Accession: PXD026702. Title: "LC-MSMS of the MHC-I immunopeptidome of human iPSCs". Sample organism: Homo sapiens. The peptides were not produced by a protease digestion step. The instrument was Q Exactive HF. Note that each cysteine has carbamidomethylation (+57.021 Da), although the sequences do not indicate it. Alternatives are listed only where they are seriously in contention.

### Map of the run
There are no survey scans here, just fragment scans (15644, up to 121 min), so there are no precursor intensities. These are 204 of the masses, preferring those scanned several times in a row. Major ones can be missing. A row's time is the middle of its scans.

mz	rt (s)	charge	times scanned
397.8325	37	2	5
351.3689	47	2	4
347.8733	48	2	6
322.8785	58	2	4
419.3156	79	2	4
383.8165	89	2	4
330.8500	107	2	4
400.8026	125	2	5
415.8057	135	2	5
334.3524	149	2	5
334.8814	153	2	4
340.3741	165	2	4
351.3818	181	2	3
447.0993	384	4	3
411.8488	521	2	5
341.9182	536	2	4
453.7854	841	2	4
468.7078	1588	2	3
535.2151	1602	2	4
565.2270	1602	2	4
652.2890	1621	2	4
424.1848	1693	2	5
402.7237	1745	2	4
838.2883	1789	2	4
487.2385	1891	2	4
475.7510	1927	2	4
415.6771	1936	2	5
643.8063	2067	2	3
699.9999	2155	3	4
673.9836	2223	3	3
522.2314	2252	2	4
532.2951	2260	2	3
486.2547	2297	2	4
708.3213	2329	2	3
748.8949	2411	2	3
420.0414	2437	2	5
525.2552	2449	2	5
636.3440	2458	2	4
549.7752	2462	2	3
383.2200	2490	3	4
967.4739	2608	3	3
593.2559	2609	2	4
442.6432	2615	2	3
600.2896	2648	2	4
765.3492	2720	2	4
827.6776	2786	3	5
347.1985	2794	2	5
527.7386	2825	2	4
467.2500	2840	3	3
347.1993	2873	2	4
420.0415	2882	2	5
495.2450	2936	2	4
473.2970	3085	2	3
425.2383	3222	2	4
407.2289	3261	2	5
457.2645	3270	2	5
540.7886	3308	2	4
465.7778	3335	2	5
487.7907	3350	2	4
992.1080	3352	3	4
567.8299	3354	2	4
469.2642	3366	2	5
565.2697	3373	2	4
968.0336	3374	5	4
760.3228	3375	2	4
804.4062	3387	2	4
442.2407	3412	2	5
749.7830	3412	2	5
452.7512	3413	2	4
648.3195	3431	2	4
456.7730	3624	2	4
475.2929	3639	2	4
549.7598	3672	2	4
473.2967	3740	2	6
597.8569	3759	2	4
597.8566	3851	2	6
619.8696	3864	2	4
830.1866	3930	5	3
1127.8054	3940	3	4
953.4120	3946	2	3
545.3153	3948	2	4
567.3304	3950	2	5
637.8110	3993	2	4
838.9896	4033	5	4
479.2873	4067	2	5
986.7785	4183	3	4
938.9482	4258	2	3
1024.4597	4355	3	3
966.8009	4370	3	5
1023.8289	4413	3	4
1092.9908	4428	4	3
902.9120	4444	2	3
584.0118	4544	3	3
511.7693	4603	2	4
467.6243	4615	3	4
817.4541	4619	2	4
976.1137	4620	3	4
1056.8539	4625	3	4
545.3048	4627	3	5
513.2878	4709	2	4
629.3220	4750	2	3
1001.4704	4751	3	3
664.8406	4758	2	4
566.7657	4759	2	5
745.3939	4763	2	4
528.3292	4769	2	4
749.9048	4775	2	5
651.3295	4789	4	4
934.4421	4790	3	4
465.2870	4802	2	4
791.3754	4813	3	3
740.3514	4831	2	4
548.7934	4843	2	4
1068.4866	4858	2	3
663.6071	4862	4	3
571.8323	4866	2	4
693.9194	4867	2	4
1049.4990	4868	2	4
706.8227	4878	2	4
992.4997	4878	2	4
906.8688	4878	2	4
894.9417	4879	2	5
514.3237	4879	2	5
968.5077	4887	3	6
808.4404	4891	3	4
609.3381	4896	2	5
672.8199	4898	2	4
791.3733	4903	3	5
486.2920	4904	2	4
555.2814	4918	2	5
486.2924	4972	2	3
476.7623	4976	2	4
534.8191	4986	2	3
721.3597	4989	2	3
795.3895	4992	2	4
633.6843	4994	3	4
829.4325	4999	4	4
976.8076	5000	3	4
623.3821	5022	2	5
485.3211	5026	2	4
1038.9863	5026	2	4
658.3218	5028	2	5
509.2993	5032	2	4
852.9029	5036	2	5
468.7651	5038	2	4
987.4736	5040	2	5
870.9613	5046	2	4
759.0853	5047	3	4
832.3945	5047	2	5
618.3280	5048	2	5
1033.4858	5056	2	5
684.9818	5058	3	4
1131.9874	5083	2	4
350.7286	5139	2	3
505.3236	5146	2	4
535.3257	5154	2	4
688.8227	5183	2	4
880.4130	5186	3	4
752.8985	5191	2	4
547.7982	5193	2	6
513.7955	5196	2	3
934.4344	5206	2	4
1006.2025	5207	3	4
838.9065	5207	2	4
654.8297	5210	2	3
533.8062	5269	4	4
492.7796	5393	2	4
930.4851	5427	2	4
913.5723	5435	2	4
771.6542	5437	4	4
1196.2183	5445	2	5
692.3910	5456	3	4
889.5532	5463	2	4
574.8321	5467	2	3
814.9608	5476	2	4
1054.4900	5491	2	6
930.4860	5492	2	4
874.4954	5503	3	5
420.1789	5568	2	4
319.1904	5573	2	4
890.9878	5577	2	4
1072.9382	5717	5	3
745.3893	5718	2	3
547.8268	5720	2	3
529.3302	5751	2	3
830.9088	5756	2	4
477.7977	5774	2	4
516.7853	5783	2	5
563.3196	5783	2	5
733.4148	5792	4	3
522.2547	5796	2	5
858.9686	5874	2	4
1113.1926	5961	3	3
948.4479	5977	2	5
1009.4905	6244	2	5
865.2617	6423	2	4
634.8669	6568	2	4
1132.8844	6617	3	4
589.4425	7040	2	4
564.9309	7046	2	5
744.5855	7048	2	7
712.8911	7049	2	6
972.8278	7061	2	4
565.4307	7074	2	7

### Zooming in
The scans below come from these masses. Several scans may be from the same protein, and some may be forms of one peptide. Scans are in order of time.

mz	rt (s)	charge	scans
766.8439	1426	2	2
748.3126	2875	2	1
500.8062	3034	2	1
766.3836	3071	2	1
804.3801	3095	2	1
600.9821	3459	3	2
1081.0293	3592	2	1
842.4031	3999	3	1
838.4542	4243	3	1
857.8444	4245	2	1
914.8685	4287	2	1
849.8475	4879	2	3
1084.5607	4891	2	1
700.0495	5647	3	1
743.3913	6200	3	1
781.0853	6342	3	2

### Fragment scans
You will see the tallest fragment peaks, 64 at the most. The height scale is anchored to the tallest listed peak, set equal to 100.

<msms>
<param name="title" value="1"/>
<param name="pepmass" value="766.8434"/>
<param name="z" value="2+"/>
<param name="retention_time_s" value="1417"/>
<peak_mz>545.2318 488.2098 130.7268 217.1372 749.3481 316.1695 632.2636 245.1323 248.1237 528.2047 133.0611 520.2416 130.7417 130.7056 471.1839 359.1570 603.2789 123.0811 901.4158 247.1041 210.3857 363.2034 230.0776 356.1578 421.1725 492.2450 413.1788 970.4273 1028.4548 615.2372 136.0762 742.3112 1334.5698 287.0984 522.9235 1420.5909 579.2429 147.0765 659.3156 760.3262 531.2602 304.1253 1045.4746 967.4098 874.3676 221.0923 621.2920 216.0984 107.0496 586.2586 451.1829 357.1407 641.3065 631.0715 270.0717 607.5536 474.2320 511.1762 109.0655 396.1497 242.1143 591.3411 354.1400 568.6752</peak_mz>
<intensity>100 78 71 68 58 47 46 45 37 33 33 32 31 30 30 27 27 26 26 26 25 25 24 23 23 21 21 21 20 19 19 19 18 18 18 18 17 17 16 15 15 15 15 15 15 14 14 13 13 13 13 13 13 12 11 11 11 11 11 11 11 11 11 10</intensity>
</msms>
First choice: MLASQQNQSGPSGNN (99%)
From: TAR DNA-binding protein 43 (TARDBP, Q13148)
Marked peaks: 133.0611: y1 | 247.1041: y2 | 304.1253: y3 | 488.2098: y5 | 545.2318: y6 | 632.2636: y7 | 760.3262: y8 | 874.3676: y9 | 245.1323: b2 | 316.1695: b3 | 531.2602: b5 | 659.3156: b6 | 901.4158: b8 | 1045.4746: b10 | 230.0776: y2-NH3 | 287.0984: y3-NH3 | 471.1839: y5-NH3 | 528.2047: y6-NH3 | 615.2372: y7-NH3 | 742.3112: y8-H2O | 641.3065: b6-H2O | 1028.4548: b10-NH3 | 217.1372: a2 | 216.0984: internal SQ | 242.1143: internal SGP | 356.1578: internal PSGN

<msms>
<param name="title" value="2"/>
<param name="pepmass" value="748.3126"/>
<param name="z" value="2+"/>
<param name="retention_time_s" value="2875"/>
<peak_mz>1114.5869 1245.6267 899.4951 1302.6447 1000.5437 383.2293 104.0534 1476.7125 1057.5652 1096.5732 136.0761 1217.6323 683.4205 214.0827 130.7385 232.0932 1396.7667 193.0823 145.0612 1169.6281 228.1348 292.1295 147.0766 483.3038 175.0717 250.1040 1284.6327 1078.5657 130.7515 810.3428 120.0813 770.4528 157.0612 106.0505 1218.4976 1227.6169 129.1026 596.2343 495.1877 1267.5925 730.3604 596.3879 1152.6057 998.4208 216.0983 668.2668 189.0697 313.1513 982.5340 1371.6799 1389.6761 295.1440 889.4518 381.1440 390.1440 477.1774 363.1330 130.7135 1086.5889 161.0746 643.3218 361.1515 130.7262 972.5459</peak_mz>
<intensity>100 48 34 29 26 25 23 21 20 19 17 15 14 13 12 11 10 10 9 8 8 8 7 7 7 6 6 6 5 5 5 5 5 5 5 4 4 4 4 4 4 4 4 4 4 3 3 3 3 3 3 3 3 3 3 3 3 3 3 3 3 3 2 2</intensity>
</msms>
First choice: YQSYGSPSQYGMAG (90%)
From: Leukocyte receptor cluster member 8 (LENG8, Q96PV6)
Marked peaks: 147.0766: y2 | 810.3428: y8 | 292.1295: b2 | 998.4208: b9 | 1218.4976: b11 | 361.1515: b3-H2O | 668.2668: b6-H2O | 104.0534: M immonium | 136.0761: Y immonium
Probably co-isolated: INVRLSSETGGMGSS/2 at m/z 747.86, with 106.0505: y1 | 193.0823: y2 | 228.1348: b2 | 250.1040: y3 | 381.1440: y4 | 483.3038: b4 | 495.1877: y6 | 596.2343: y7 | 596.3879: b5 | 683.4205: b6 | 770.4528: b7 | 899.4951: b8 | 1000.5437: b9 | 1057.5652: b10 | 1114.5869: b11 | 1245.6267: b12 | 1267.5925: y13 | 1302.6447: b13 | 1389.6761: b14

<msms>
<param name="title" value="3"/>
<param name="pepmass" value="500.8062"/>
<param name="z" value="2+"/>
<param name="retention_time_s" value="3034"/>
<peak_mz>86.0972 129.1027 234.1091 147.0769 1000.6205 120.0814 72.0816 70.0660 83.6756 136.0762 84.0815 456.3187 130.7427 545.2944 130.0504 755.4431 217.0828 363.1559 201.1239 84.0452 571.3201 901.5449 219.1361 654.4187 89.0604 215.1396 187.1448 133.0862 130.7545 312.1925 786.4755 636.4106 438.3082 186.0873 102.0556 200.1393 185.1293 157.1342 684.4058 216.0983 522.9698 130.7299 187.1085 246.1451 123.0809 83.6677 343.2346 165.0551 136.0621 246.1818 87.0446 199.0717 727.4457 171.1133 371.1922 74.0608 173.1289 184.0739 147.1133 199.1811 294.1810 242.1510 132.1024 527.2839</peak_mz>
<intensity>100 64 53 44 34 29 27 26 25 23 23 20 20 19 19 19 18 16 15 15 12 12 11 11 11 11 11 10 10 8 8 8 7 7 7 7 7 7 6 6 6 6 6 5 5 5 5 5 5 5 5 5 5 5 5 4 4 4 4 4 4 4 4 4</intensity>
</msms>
First choice: LTKLPTISQ (99%)
From: Mitochondrial import receptor subunit TOM20 homolog (TOMM20, Q15388)
Marked peaks: 147.0769: y1 | 234.1091: y2 | 545.2944: y5 | 786.4755: y7 | 215.1396: b2 | 343.2346: b3 | 456.3187: b4 | 654.4187: b6 | 130.0504: y1-NH3 | 216.0983: y2-H2O | 217.0828: y2-NH3 | 527.2839: y5-H2O | 438.3082: b4-H2O | 636.4106: b6-H2O | 187.1448: a2 | 173.1289: internal IS-CO | 201.1239: internal IS | 294.1810: internal LPT-H2O | 312.1925: internal LPT | 70.0660: P immonium | 74.0608: T immonium | 84.0452: Q-NH3 immonium | 84.0815: K-NH3 immonium | 86.0972: L/I immonium

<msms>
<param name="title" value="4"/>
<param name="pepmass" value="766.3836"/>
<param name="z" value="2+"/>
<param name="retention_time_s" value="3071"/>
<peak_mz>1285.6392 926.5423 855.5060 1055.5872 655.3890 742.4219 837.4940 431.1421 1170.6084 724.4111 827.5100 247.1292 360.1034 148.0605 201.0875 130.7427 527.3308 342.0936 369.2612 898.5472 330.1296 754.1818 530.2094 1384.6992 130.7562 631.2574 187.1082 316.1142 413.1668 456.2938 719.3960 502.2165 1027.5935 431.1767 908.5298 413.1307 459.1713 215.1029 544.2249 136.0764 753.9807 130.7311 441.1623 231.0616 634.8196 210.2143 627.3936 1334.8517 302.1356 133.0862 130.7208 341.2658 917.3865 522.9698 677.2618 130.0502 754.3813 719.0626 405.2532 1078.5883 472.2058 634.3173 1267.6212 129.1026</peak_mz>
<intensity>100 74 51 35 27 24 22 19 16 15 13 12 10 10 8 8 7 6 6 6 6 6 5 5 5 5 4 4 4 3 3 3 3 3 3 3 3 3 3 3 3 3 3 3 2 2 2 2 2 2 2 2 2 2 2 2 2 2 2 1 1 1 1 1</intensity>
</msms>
First choice: RIVSAQSLAEDDVE (99%)
From: Mitochondrial import receptor subunit TOM20 homolog (TOMM20, Q15388)
Marked peaks: 148.0605: y1 | 247.1292: y2 | 677.2618: y6 | 369.2612: b3 | 456.2938: b4 | 527.3308: b5 | 655.3890: b6 | 742.4219: b7 | 855.5060: b8 | 926.5423: b9 | 1055.5872: b10 | 1170.6084: b11 | 1285.6392: b12 | 1384.6992: b13 | 130.0502: y1-H2O | 459.1713: y4-H2O | 724.4111: b7-H2O | 837.4940: b8-H2O | 908.5298: b9-H2O | 1267.6212: b12-H2O | 634.3173: b12-H2O^2 | 341.2658: a3 | 627.3936: a6 | 827.5100: a8 | 898.5472: a9 | 1027.5935: a10 | 187.1082: internal VS | 201.0875: internal AE | 215.1029: internal DV | 231.0616: internal DD | 316.1142: internal AED | 330.1296: internal DDV | 342.0936: internal EDD-H2O | 360.1034: internal EDD | 431.1421: internal AEDD

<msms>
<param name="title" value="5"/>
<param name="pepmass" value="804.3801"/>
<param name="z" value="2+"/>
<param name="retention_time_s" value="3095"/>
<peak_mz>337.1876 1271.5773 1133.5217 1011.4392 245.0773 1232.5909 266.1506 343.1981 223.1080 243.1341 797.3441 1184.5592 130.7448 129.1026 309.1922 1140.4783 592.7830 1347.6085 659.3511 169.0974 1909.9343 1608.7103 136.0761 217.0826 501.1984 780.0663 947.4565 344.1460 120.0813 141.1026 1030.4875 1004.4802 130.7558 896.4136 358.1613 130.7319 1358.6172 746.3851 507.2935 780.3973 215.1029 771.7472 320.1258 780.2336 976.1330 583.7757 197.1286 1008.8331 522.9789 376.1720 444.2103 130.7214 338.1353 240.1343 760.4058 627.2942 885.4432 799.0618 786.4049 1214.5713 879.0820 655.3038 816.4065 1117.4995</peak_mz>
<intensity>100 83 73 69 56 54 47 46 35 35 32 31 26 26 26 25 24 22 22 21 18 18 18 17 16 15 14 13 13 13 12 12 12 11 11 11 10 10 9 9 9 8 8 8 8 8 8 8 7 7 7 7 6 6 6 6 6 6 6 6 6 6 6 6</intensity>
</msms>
First choice: APPAPGPASGGSGEVDEL (99%)
From: Coatomer subunit epsilon (COPE, O14579)
Marked peaks: 376.1720: y3 | 1117.4995: y12 | 1271.5773: y14 | 169.0974: b2 | 266.1506: b3 | 337.1876: b4 | 659.3511: b8 | 746.3851: b9 | 947.4565: b12 | 1004.4802: b13 | 1133.5217: b14 | 1232.5909: b15 | 1347.6085: b16 | 243.1341: y2-H2O | 358.1613: y3-H2O | 1214.5713: b15-H2O | 141.1026: a2 | 309.1922: a4 | 215.1029: internal VD | 217.0826: internal DE-CO | 245.0773: internal DE | 344.1460: internal EVD
Probably co-isolated: SYSSPSDSYQGKGFV/2 at m/z 804.86, with 338.1353: b3 | 507.2935: y5 | 885.4432: y8 | 1184.5592: y11 | 1358.6172: y13

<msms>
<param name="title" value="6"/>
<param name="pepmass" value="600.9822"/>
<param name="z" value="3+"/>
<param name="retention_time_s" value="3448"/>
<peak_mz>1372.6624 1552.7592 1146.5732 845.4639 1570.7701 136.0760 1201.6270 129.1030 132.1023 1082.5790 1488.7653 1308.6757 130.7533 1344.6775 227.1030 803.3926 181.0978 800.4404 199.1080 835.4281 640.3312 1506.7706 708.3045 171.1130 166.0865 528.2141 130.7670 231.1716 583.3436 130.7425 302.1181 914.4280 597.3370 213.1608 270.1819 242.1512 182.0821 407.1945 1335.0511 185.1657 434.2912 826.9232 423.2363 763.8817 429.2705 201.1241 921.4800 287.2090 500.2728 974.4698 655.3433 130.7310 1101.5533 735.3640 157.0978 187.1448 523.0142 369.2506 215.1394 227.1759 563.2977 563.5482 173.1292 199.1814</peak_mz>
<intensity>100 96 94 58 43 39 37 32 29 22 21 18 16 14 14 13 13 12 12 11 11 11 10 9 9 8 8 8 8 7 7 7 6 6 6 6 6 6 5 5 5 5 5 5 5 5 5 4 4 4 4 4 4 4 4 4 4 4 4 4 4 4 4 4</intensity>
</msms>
First choice: LGFKRGADPGM[Oxidation]PEPTVL (99%)
From: Mitochondrial import receptor subunit TOM7 homolog (TOMM7, Q9P0U1)
Marked peaks: 132.1023: y1 | 231.1716: y2 | 429.2705: y4 | 171.1130: b2 | 845.4639: b8 | 423.2363: b8^2 | 500.2728: b10^2 | 1146.5732: b11 | 1372.6624: b13 | 735.3640: b14^2 | 1570.7701: b15 | 835.4281: b16^2 | 213.1608: y2-H2O | 1082.5790: b11-CH4SO | 1308.6757: b13-CH4SO | 1506.7706: b15-CH4SO | 1552.7592: b15-H2O | 1344.6775: a13 | 173.1292: internal TV-CO | 181.0978: internal PT-H2O | 199.1080: internal PT | 201.1241: internal TV | 227.1030: internal PE | 302.1181: internal PGM[Oxidation] | 528.2141: internal PGM[Oxidation]PE

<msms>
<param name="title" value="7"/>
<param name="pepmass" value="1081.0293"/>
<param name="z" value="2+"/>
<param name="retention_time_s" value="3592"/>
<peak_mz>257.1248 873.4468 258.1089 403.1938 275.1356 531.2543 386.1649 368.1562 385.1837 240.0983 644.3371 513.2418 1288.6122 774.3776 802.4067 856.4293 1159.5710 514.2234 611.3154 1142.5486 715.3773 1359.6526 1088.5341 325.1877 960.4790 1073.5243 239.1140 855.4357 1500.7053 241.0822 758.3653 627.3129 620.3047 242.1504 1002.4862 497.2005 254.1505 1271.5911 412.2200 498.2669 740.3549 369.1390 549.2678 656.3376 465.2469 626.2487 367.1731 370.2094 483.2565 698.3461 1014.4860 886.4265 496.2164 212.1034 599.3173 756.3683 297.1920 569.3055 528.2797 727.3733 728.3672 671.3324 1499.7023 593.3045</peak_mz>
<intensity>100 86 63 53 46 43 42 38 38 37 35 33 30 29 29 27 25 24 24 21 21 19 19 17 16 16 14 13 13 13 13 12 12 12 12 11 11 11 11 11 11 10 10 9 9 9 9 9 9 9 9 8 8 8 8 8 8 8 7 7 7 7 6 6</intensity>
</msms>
First choice: GPVASAQYVSQAEASALQQQQ (99%)
From: Leukocyte receptor cluster member 8 (LENG8, Q96PV6)
Marked peaks: 275.1356: y2 | 403.1938: y3 | 531.2543: y4 | 644.3371: y5 | 715.3773: y6 | 802.4067: y7 | 1002.4862: y9 | 1073.5243: y10 | 254.1505: b3 | 325.1877: b4 | 412.2200: b5 | 483.2565: b6 | 611.3154: b7 | 774.3776: b8 | 873.4468: b9 | 960.4790: b10 | 1088.5341: b11 | 1159.5710: b12 | 1288.6122: b13 | 1359.6526: b14 | 257.1248: y2-H2O | 258.1089: y2-NH3 | 385.1837: y3-H2O | 386.1649: y3-NH3 | 513.2418: y4-H2O | 514.2234: y4-NH3 | 627.3129: y5-NH3 | 698.3461: y6-NH3 | 465.2469: b6-H2O | 593.3045: b7-H2O | 756.3683: b8-H2O | 855.4357: b9-H2O | 1142.5486: b12-NH3 | 1271.5911: b13-NH3 | 1499.7023: b16-H2O | 1500.7053: b16-NH3 | 297.1920: a4 | 242.1504: internal LQ | 370.2094: internal LQQ | 498.2669: internal LQQQ

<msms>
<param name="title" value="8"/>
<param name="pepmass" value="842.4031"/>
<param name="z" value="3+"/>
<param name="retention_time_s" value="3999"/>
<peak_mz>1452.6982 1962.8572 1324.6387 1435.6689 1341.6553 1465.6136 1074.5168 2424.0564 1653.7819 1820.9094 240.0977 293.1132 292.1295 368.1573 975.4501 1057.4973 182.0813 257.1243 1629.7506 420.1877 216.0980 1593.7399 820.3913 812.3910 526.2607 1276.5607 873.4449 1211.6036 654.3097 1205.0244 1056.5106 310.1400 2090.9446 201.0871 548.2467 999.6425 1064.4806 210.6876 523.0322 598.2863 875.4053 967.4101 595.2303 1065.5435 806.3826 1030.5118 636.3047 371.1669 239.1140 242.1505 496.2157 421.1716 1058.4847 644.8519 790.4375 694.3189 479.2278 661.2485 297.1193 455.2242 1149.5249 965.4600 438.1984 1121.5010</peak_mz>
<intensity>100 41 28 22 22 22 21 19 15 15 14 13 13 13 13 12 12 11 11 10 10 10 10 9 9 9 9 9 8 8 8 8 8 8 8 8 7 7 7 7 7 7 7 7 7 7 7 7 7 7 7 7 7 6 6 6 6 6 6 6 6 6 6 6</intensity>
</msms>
First choice: SNGPVASAQYVSQAEASALQQQQY (90%)
From: Leukocyte receptor cluster member 8 (LENG8, Q96PV6)
Marked peaks: 182.0813: y1 | 310.1400: y2 | 438.1984: y3 | 694.3189: y5 | 965.4600: y8 | 455.2242: b5 | 526.2607: b6 | 812.3910: b9 | 975.4501: b10 | 1074.5168: b11 | 292.1295: y2-H2O | 293.1132: y2-NH3 | 420.1877: y3-H2O | 421.1716: y3-NH3 | 548.2467: y4-H2O | 1056.5106: b11-H2O | 1057.4973: b11-NH3 | 1629.7506: b17-H2O

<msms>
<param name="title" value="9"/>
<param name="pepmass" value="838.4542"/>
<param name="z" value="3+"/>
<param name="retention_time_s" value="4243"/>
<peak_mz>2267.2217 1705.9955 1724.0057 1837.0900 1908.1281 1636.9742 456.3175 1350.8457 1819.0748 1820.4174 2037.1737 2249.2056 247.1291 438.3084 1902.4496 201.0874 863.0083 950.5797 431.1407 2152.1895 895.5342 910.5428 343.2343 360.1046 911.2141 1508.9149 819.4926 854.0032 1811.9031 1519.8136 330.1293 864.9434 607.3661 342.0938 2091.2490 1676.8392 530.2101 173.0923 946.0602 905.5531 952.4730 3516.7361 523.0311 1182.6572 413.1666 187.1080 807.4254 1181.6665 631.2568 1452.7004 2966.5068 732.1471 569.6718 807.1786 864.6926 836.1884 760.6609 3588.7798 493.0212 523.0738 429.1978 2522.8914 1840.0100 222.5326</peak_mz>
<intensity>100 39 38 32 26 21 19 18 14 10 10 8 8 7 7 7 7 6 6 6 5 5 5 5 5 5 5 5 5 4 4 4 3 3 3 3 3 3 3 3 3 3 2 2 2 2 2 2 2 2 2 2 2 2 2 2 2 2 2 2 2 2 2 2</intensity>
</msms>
Compared with scan 4, this peptide measures about 981.59 Da heavier. Recurring here: that scan's y2. Moved by the same mass: that scan's b3 to 1350.8457 (b12 here), b5 to 1508.9149 (b14 here), b6 to 1636.9742 (b15 here), b7 to 1724.0057 (b16 here), b8 to 1837.0900 (b17 here).
First choice: LTKLPTISQRIVSAQSLAEDDVE (99%)
From: Mitochondrial import receptor subunit TOM20 homolog (TOMM20, Q15388)
Marked peaks: 247.1291: y2 | 343.2343: b3 | 456.3175: b4 | 1350.8457: b12 | 1508.9149: b14 | 1636.9742: b15 | 1724.0057: b16 | 1837.0900: b17 | 1908.1281: b18 | 2037.1737: b19 | 2152.1895: b20 | 2267.2217: b21 | 438.3084: b4-H2O | 1705.9955: b16-H2O | 1819.0748: b17-H2O | 910.5428: b17-NH3^2 | 946.0602: b18-NH3^2 | 2249.2056: b21-H2O | 173.0923: internal AE-CO | 187.1080: internal VS | 201.0874: internal AE | 330.1293: internal DDV | 342.0938: internal EDD-H2O | 360.1046: internal EDD | 429.1978: internal LAED | 431.1407: internal AEDD

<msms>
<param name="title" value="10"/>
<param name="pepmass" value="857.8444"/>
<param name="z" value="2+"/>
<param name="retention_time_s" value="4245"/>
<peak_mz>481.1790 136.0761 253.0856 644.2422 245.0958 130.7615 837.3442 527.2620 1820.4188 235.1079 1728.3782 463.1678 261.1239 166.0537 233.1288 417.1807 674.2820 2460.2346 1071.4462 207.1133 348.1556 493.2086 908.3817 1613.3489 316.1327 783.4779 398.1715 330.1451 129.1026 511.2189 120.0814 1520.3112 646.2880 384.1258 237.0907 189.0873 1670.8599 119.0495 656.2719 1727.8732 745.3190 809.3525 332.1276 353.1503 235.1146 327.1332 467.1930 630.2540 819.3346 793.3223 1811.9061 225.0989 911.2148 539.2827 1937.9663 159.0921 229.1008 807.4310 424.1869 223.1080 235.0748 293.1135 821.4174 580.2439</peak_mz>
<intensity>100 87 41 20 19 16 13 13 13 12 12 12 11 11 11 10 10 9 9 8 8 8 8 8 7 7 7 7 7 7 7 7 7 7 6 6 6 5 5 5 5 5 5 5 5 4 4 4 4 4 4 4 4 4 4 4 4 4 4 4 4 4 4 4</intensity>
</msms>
First choice: YAYPYSYYYPMSM[Oxidation] (99%)
From: Leukocyte receptor cluster member 8 (LENG8, Q96PV6)
Marked peaks: 166.0537: y1 | 253.0856: y2 | 384.1258: y3 | 481.1790: y4 | 644.2422: y5 | 235.1079: b2 | 398.1715: b3 | 745.3190: b6 | 908.3817: b7 | 1071.4462: b8 | 189.0873: y2-CH4SO | 235.0748: y2-H2O | 417.1807: y4-CH4SO | 463.1678: y4-H2O | 580.2439: y5-CH4SO | 207.1133: a2 | 229.1008: internal PM | 233.1288: internal YP-CO | 261.1239: internal YP | 316.1327: internal PMS | 327.1332: internal YY | 330.1451: internal PYS-H2O | 348.1556: internal PYS | 424.1869: internal YPY | 511.2189: internal YPYS | 674.2820: internal PYSYY | 837.3442: internal PYSYYY | 136.0761: Y immonium

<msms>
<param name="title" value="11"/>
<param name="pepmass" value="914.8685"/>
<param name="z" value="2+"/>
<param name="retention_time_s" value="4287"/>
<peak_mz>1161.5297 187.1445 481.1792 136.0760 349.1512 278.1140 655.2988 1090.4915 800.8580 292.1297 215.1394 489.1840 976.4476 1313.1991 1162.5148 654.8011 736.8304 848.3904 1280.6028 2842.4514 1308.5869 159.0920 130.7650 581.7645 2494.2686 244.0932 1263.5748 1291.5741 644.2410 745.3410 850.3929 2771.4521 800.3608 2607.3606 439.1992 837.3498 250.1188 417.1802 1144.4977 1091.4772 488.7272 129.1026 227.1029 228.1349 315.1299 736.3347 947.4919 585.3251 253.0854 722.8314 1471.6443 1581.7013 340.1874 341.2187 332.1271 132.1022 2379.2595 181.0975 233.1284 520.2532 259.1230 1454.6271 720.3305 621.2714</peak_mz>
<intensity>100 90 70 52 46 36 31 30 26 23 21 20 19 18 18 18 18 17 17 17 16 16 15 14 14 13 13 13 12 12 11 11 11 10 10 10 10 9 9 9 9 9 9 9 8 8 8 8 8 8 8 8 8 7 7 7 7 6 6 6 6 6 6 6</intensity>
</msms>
Compared with scan 10, this peptide measures about 114.05 Da heavier. Shared peaks include that scan's y2, y4 and y5. Shifted by that mass: that scan's b2 to 349.1512 (b3 here).
First choice: NYAYPYSYYYPMSM[Oxidation] (75%); else NYAYPYSYYYPM[Oxidation]SM (15%)
From: Leukocyte receptor cluster member 8 (LENG8, Q96PV6)
Marked peaks (first sequence): 253.0854: y2 | 481.1792: y4 | 644.2410: y5 | 278.1140: b2 | 349.1512: b3 | 417.1802: y4-CH4SO | 332.1271: b3-NH3 | 250.1188: a2 | 837.3498: internal PYSYYY | 136.0760: Y immonium

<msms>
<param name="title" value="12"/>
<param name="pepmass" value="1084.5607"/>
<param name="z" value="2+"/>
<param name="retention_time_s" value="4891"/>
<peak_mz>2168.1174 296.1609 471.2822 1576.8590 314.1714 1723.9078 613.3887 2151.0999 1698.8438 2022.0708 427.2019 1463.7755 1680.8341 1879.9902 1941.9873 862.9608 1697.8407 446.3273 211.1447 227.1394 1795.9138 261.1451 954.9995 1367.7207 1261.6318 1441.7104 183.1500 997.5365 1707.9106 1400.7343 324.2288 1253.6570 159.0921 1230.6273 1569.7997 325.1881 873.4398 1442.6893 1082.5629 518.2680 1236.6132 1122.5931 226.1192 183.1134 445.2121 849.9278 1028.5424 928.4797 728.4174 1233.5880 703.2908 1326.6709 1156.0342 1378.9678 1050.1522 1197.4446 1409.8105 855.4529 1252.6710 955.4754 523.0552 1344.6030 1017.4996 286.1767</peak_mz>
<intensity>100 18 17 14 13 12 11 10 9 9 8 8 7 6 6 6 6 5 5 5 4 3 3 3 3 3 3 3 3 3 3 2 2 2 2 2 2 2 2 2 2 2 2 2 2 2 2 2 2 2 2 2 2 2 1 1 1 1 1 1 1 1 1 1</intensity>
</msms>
First choice: [Acetyl]-ALSMPLNGLKEEDKEPLIE (90%)
From: Chloride intracellular channel protein 4 (CLIC4, Q9Y696)
Marked peaks: 261.1451: y2 | 471.2822: y4 | 728.4174: y6 | 1723.9078: y15 | 1941.9873: y17 | 227.1394: b2 | 314.1714: b3 | 445.2121: b4 | 1697.8407: b15 | 296.1609: b3-H2O | 427.2019: b4-H2O | 286.1767: a3 | 2168.1174: prec | 324.2288: internal PLI | 325.1881: internal PLN | 1698.8438: b15+i

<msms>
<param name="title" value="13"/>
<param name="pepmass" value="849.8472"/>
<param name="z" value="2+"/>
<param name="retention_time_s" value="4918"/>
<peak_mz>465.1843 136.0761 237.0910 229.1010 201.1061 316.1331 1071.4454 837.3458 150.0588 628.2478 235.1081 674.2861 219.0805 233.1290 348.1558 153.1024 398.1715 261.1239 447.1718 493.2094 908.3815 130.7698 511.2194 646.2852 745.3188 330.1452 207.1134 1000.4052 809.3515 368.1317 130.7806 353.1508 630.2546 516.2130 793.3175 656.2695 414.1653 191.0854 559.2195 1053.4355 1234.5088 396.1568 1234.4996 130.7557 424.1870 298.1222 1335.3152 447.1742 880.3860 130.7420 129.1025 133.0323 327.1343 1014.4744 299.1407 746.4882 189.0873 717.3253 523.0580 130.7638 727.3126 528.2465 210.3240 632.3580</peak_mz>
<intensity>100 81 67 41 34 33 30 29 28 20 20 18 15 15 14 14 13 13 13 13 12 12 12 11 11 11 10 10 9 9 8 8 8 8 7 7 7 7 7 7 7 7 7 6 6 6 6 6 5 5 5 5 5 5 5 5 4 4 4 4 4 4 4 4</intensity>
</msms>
Against scan 10, this peptide measures about 15.99 Da lighter. The peaks in common include that scan's b2, b3, b6, b7 and b8. Shifted by that mass: scan 10's y1 to 150.0588, y2 to 237.0910, y3 to 368.1317, y4 to 465.1843, y5 to 628.2478.
First choice: YAYPYSYYYPMSM (99%)
From: Leukocyte receptor cluster member 8 (LENG8, Q96PV6)
Marked peaks: 150.0588: y1 | 237.0910: y2 | 368.1317: y3 | 465.1843: y4 | 628.2478: y5 | 235.1081: b2 | 398.1715: b3 | 745.3188: b6 | 908.3815: b7 | 1071.4454: b8 | 1234.5088: b9 | 219.0805: y2-H2O | 447.1742: y4-H2O | 727.3126: b6-H2O | 1053.4355: b8-H2O | 207.1134: a2 | 717.3253: a6 | 880.3860: a7 | 201.1061: internal PM-CO | 229.1010: internal PM | 233.1290: internal YP-CO | 261.1239: internal YP | 298.1222: internal PMS-H2O | 299.1407: internal YY-CO | 316.1331: internal PMS | 327.1343: internal YY | 330.1452: internal PYS-H2O | 348.1558: internal PYS | 396.1568: internal YSY-H2O | 414.1653: internal YSY | 424.1870: internal YPY | 511.2194: internal YPYS | 674.2861: internal PYSYY | 837.3458: internal PYSYYY | 136.0761: Y immonium

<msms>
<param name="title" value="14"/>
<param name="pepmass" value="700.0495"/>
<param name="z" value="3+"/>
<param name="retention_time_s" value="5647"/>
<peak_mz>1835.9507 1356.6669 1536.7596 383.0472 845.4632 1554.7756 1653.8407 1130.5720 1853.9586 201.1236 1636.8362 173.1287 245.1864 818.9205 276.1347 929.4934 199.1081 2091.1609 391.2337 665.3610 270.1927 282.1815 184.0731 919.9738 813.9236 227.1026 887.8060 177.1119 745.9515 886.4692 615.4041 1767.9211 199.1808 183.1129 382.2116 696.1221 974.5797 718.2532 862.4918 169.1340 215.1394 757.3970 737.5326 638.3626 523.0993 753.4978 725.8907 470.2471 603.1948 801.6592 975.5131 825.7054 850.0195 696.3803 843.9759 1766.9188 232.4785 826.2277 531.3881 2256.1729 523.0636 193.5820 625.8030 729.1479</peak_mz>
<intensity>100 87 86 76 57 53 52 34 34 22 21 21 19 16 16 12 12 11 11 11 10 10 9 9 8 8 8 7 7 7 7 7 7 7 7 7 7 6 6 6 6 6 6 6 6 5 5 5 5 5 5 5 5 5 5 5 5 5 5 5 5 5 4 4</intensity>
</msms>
First choice: LGFKRGADPGMPEPTVLSLL (90%)
From: Mitochondrial import receptor subunit TOM7 homolog (TOMM7, Q9P0U1)
Marked peaks: 245.1864: y2 | 845.4632: b8 | 1130.5720: b11 | 1356.6669: b13 | 1554.7756: b15 | 1653.8407: b16 | 1766.9188: b17 | 1853.9586: b18 | 1536.7596: b15-H2O | 818.9205: b16-NH3^2 | 1835.9507: b18-H2O | 975.5131: b19-NH3^2 | 173.1287: internal TV-CO | 183.1129: internal TV-H2O | 199.1081: internal PT | 201.1236: internal TV | 227.1026: internal PE | 1767.9211: b17+i

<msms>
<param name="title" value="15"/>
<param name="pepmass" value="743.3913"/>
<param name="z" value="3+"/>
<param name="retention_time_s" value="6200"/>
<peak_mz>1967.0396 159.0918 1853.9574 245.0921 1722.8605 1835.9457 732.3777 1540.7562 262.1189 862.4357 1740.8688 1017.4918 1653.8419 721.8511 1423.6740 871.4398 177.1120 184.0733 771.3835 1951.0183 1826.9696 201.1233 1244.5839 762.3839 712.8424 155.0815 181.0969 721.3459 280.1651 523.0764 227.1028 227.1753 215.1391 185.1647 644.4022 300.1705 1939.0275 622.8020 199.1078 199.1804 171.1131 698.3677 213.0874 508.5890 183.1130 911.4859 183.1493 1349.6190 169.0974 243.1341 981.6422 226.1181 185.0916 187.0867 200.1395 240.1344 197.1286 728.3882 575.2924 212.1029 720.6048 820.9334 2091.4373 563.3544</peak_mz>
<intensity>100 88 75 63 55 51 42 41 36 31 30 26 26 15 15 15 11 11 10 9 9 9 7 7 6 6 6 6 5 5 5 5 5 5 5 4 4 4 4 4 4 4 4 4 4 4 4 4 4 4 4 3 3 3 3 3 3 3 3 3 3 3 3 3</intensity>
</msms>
First choice: GFKRGADPGMPEPTVLSLLWG (90%)
From: Mitochondrial import receptor subunit TOM7 homolog (TOMM7, Q9P0U1)
Marked peaks: 262.1189: y2 | 732.3777: b7 | 1017.4918: b10 | 721.3459: b14^2 | 1540.7562: b15 | 1653.8419: b16 | 1740.8688: b17 | 1853.9574: b18 | 1967.0396: b19 | 187.0867: b2-H2O | 300.1705: b6-H2O^2 | 1423.6740: b14-H2O | 1722.8605: b17-H2O | 1835.9457: b18-H2O | 155.0815: internal PG | 171.1131: internal PT-CO | 181.0969: internal PT-H2O | 183.1130: internal TV-H2O | 185.0916: internal DP-CO | 199.1078: internal PT | 199.1804: internal LL-CO | 201.1233: internal TV | 213.0874: internal DP | 227.1028: internal PE | 227.1753: internal LL | 159.0918: W immonium

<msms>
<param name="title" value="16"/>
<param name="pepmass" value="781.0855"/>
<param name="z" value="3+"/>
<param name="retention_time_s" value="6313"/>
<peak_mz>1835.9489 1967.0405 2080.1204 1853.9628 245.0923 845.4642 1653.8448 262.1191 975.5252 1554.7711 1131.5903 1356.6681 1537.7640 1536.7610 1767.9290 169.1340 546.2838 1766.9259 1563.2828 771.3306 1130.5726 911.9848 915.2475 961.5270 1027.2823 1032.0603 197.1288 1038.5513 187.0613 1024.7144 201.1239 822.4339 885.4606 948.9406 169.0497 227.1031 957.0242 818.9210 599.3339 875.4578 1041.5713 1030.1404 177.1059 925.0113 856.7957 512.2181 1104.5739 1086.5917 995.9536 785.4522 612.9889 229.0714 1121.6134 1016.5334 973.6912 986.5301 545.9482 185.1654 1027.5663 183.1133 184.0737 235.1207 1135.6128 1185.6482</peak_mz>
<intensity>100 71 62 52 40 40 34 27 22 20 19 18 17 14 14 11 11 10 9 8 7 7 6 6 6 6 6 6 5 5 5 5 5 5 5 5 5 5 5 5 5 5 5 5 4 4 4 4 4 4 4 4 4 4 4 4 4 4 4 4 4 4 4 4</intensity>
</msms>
Compared with scan 15, this peptide measures about 113.08 Da heavier. The peaks in common include scan 15's y2. Shifted by that mass: scan 15's b7 to 845.4642 (b8 here), b10 to 1130.5726 (b11 here), b15 to 1653.8448 (b16 here), b16 to 1766.9259 (b17 here), b17 to 1853.9628 (b18 here).
First choice: LGFKRGADPGMPEPTVLSLLWG (90%)
From: Mitochondrial import receptor subunit TOM7 homolog (TOMM7, Q9P0U1)
Marked peaks: 262.1191: y2 | 845.4642: b8 | 1130.5726: b11 | 1356.6681: b13 | 1554.7711: b15 | 1653.8448: b16 | 1766.9259: b17 | 1853.9628: b18 | 1967.0405: b19 | 2080.1204: b20 | 1536.7610: b15-H2O | 1537.7640: b15-NH3 | 818.9210: b16-NH3^2 | 875.4578: b17-NH3^2 | 1835.9489: b18-H2O | 1032.0603: b20-NH3^2 | 183.1133: internal TV-H2O | 201.1239: internal TV | 227.1031: internal PE | 512.2181: internal PGMPE | 1767.9290: b17+i

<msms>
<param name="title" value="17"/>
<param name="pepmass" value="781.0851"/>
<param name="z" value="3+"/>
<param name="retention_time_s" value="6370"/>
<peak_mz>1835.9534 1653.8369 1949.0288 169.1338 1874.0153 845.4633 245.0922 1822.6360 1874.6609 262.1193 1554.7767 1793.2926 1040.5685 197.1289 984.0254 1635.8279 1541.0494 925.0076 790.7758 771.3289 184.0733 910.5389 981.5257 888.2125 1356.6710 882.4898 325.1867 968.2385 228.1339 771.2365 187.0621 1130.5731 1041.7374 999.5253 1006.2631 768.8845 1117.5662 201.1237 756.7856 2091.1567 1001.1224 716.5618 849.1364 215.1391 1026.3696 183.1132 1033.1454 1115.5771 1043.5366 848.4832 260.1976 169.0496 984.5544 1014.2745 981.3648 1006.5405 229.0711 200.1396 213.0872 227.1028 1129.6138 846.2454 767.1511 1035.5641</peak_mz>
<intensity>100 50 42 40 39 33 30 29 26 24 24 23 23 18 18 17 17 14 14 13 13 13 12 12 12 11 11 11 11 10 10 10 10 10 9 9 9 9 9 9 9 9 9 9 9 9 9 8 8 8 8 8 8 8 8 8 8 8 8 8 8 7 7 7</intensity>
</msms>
The same precursor as scan 16. The peaks in common include scan 16's b8, b11, b13, b15, b16 and y2.
First choice: LGFKRGADPGMPEPTVLSLLWG (90%)
From: Mitochondrial import receptor subunit TOM7 homolog (TOMM7, Q9P0U1)
Marked peaks: 262.1193: y2 | 845.4633: b8 | 999.5253: b10 | 1130.5731: b11 | 1356.6710: b13 | 1554.7767: b15 | 1653.8369: b16 | 984.0254: b19^2 | 1040.5685: b20^2 | 981.5257: b10-H2O | 768.8845: b15-H2O^2 | 1635.8279: b16-H2O | 1835.9534: b18-H2O | 1949.0288: b19-H2O

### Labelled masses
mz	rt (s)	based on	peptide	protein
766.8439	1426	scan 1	MLASQQNQSGPSGNN	TARDBP
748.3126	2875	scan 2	YQSYGSPSQYGMAG	LENG8
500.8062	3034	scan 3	LTKLPTISQ	TOMM20
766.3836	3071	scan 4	RIVSAQSLAEDDVE	TOMM20
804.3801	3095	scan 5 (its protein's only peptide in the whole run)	APPAPGPASGGSGEVDEL	COPE (rests on one peptide)
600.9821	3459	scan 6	LGFKRGADPGM[Oxidation]PEPTVL	TOMM7
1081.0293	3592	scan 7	GPVASAQYVSQAEASALQQQQ	LENG8
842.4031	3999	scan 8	SNGPVASAQYVSQAEASALQQQQY	LENG8
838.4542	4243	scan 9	LTKLPTISQRIVSAQSLAEDDVE	TOMM20
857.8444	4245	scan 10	YAYPYSYYYPMSM[Oxidation]	LENG8
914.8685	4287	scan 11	NYAYPYSYYYPMSM[Oxidation] (site uncertain)	LENG8
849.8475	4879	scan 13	YAYPYSYYYPMSM	LENG8
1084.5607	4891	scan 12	[Acetyl]-ALSMPLNGLKEEDKEPLIE	CLIC4
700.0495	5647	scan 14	LGFKRGADPGMPEPTVLSLL	TOMM7
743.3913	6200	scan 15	GFKRGADPGMPEPTVLSLLWG	TOMM7
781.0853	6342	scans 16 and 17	LGFKRGADPGMPEPTVLSLLWG	TOMM7

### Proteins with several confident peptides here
- Scans 2, 7, 8, 10, 11 and 13: 5 peptides of Leukocyte receptor cluster member 8 (LENG8, Q96PV6). These scans cover residues 63-86 and 94-121 of its 800 residues.
- Scans 3, 4 and 9: 3 peptides of Mitochondrial import receptor subunit TOM20 homolog (TOMM20, Q15388). These scans cover residues 123-145 of its 145 residues.
- Scans 6, 14, 15, 16 and 17: 4 peptides of Mitochondrial import receptor subunit TOM7 homolog (TOMM7, Q9P0U1). These scans cover residues 34-55 of its 55 residues.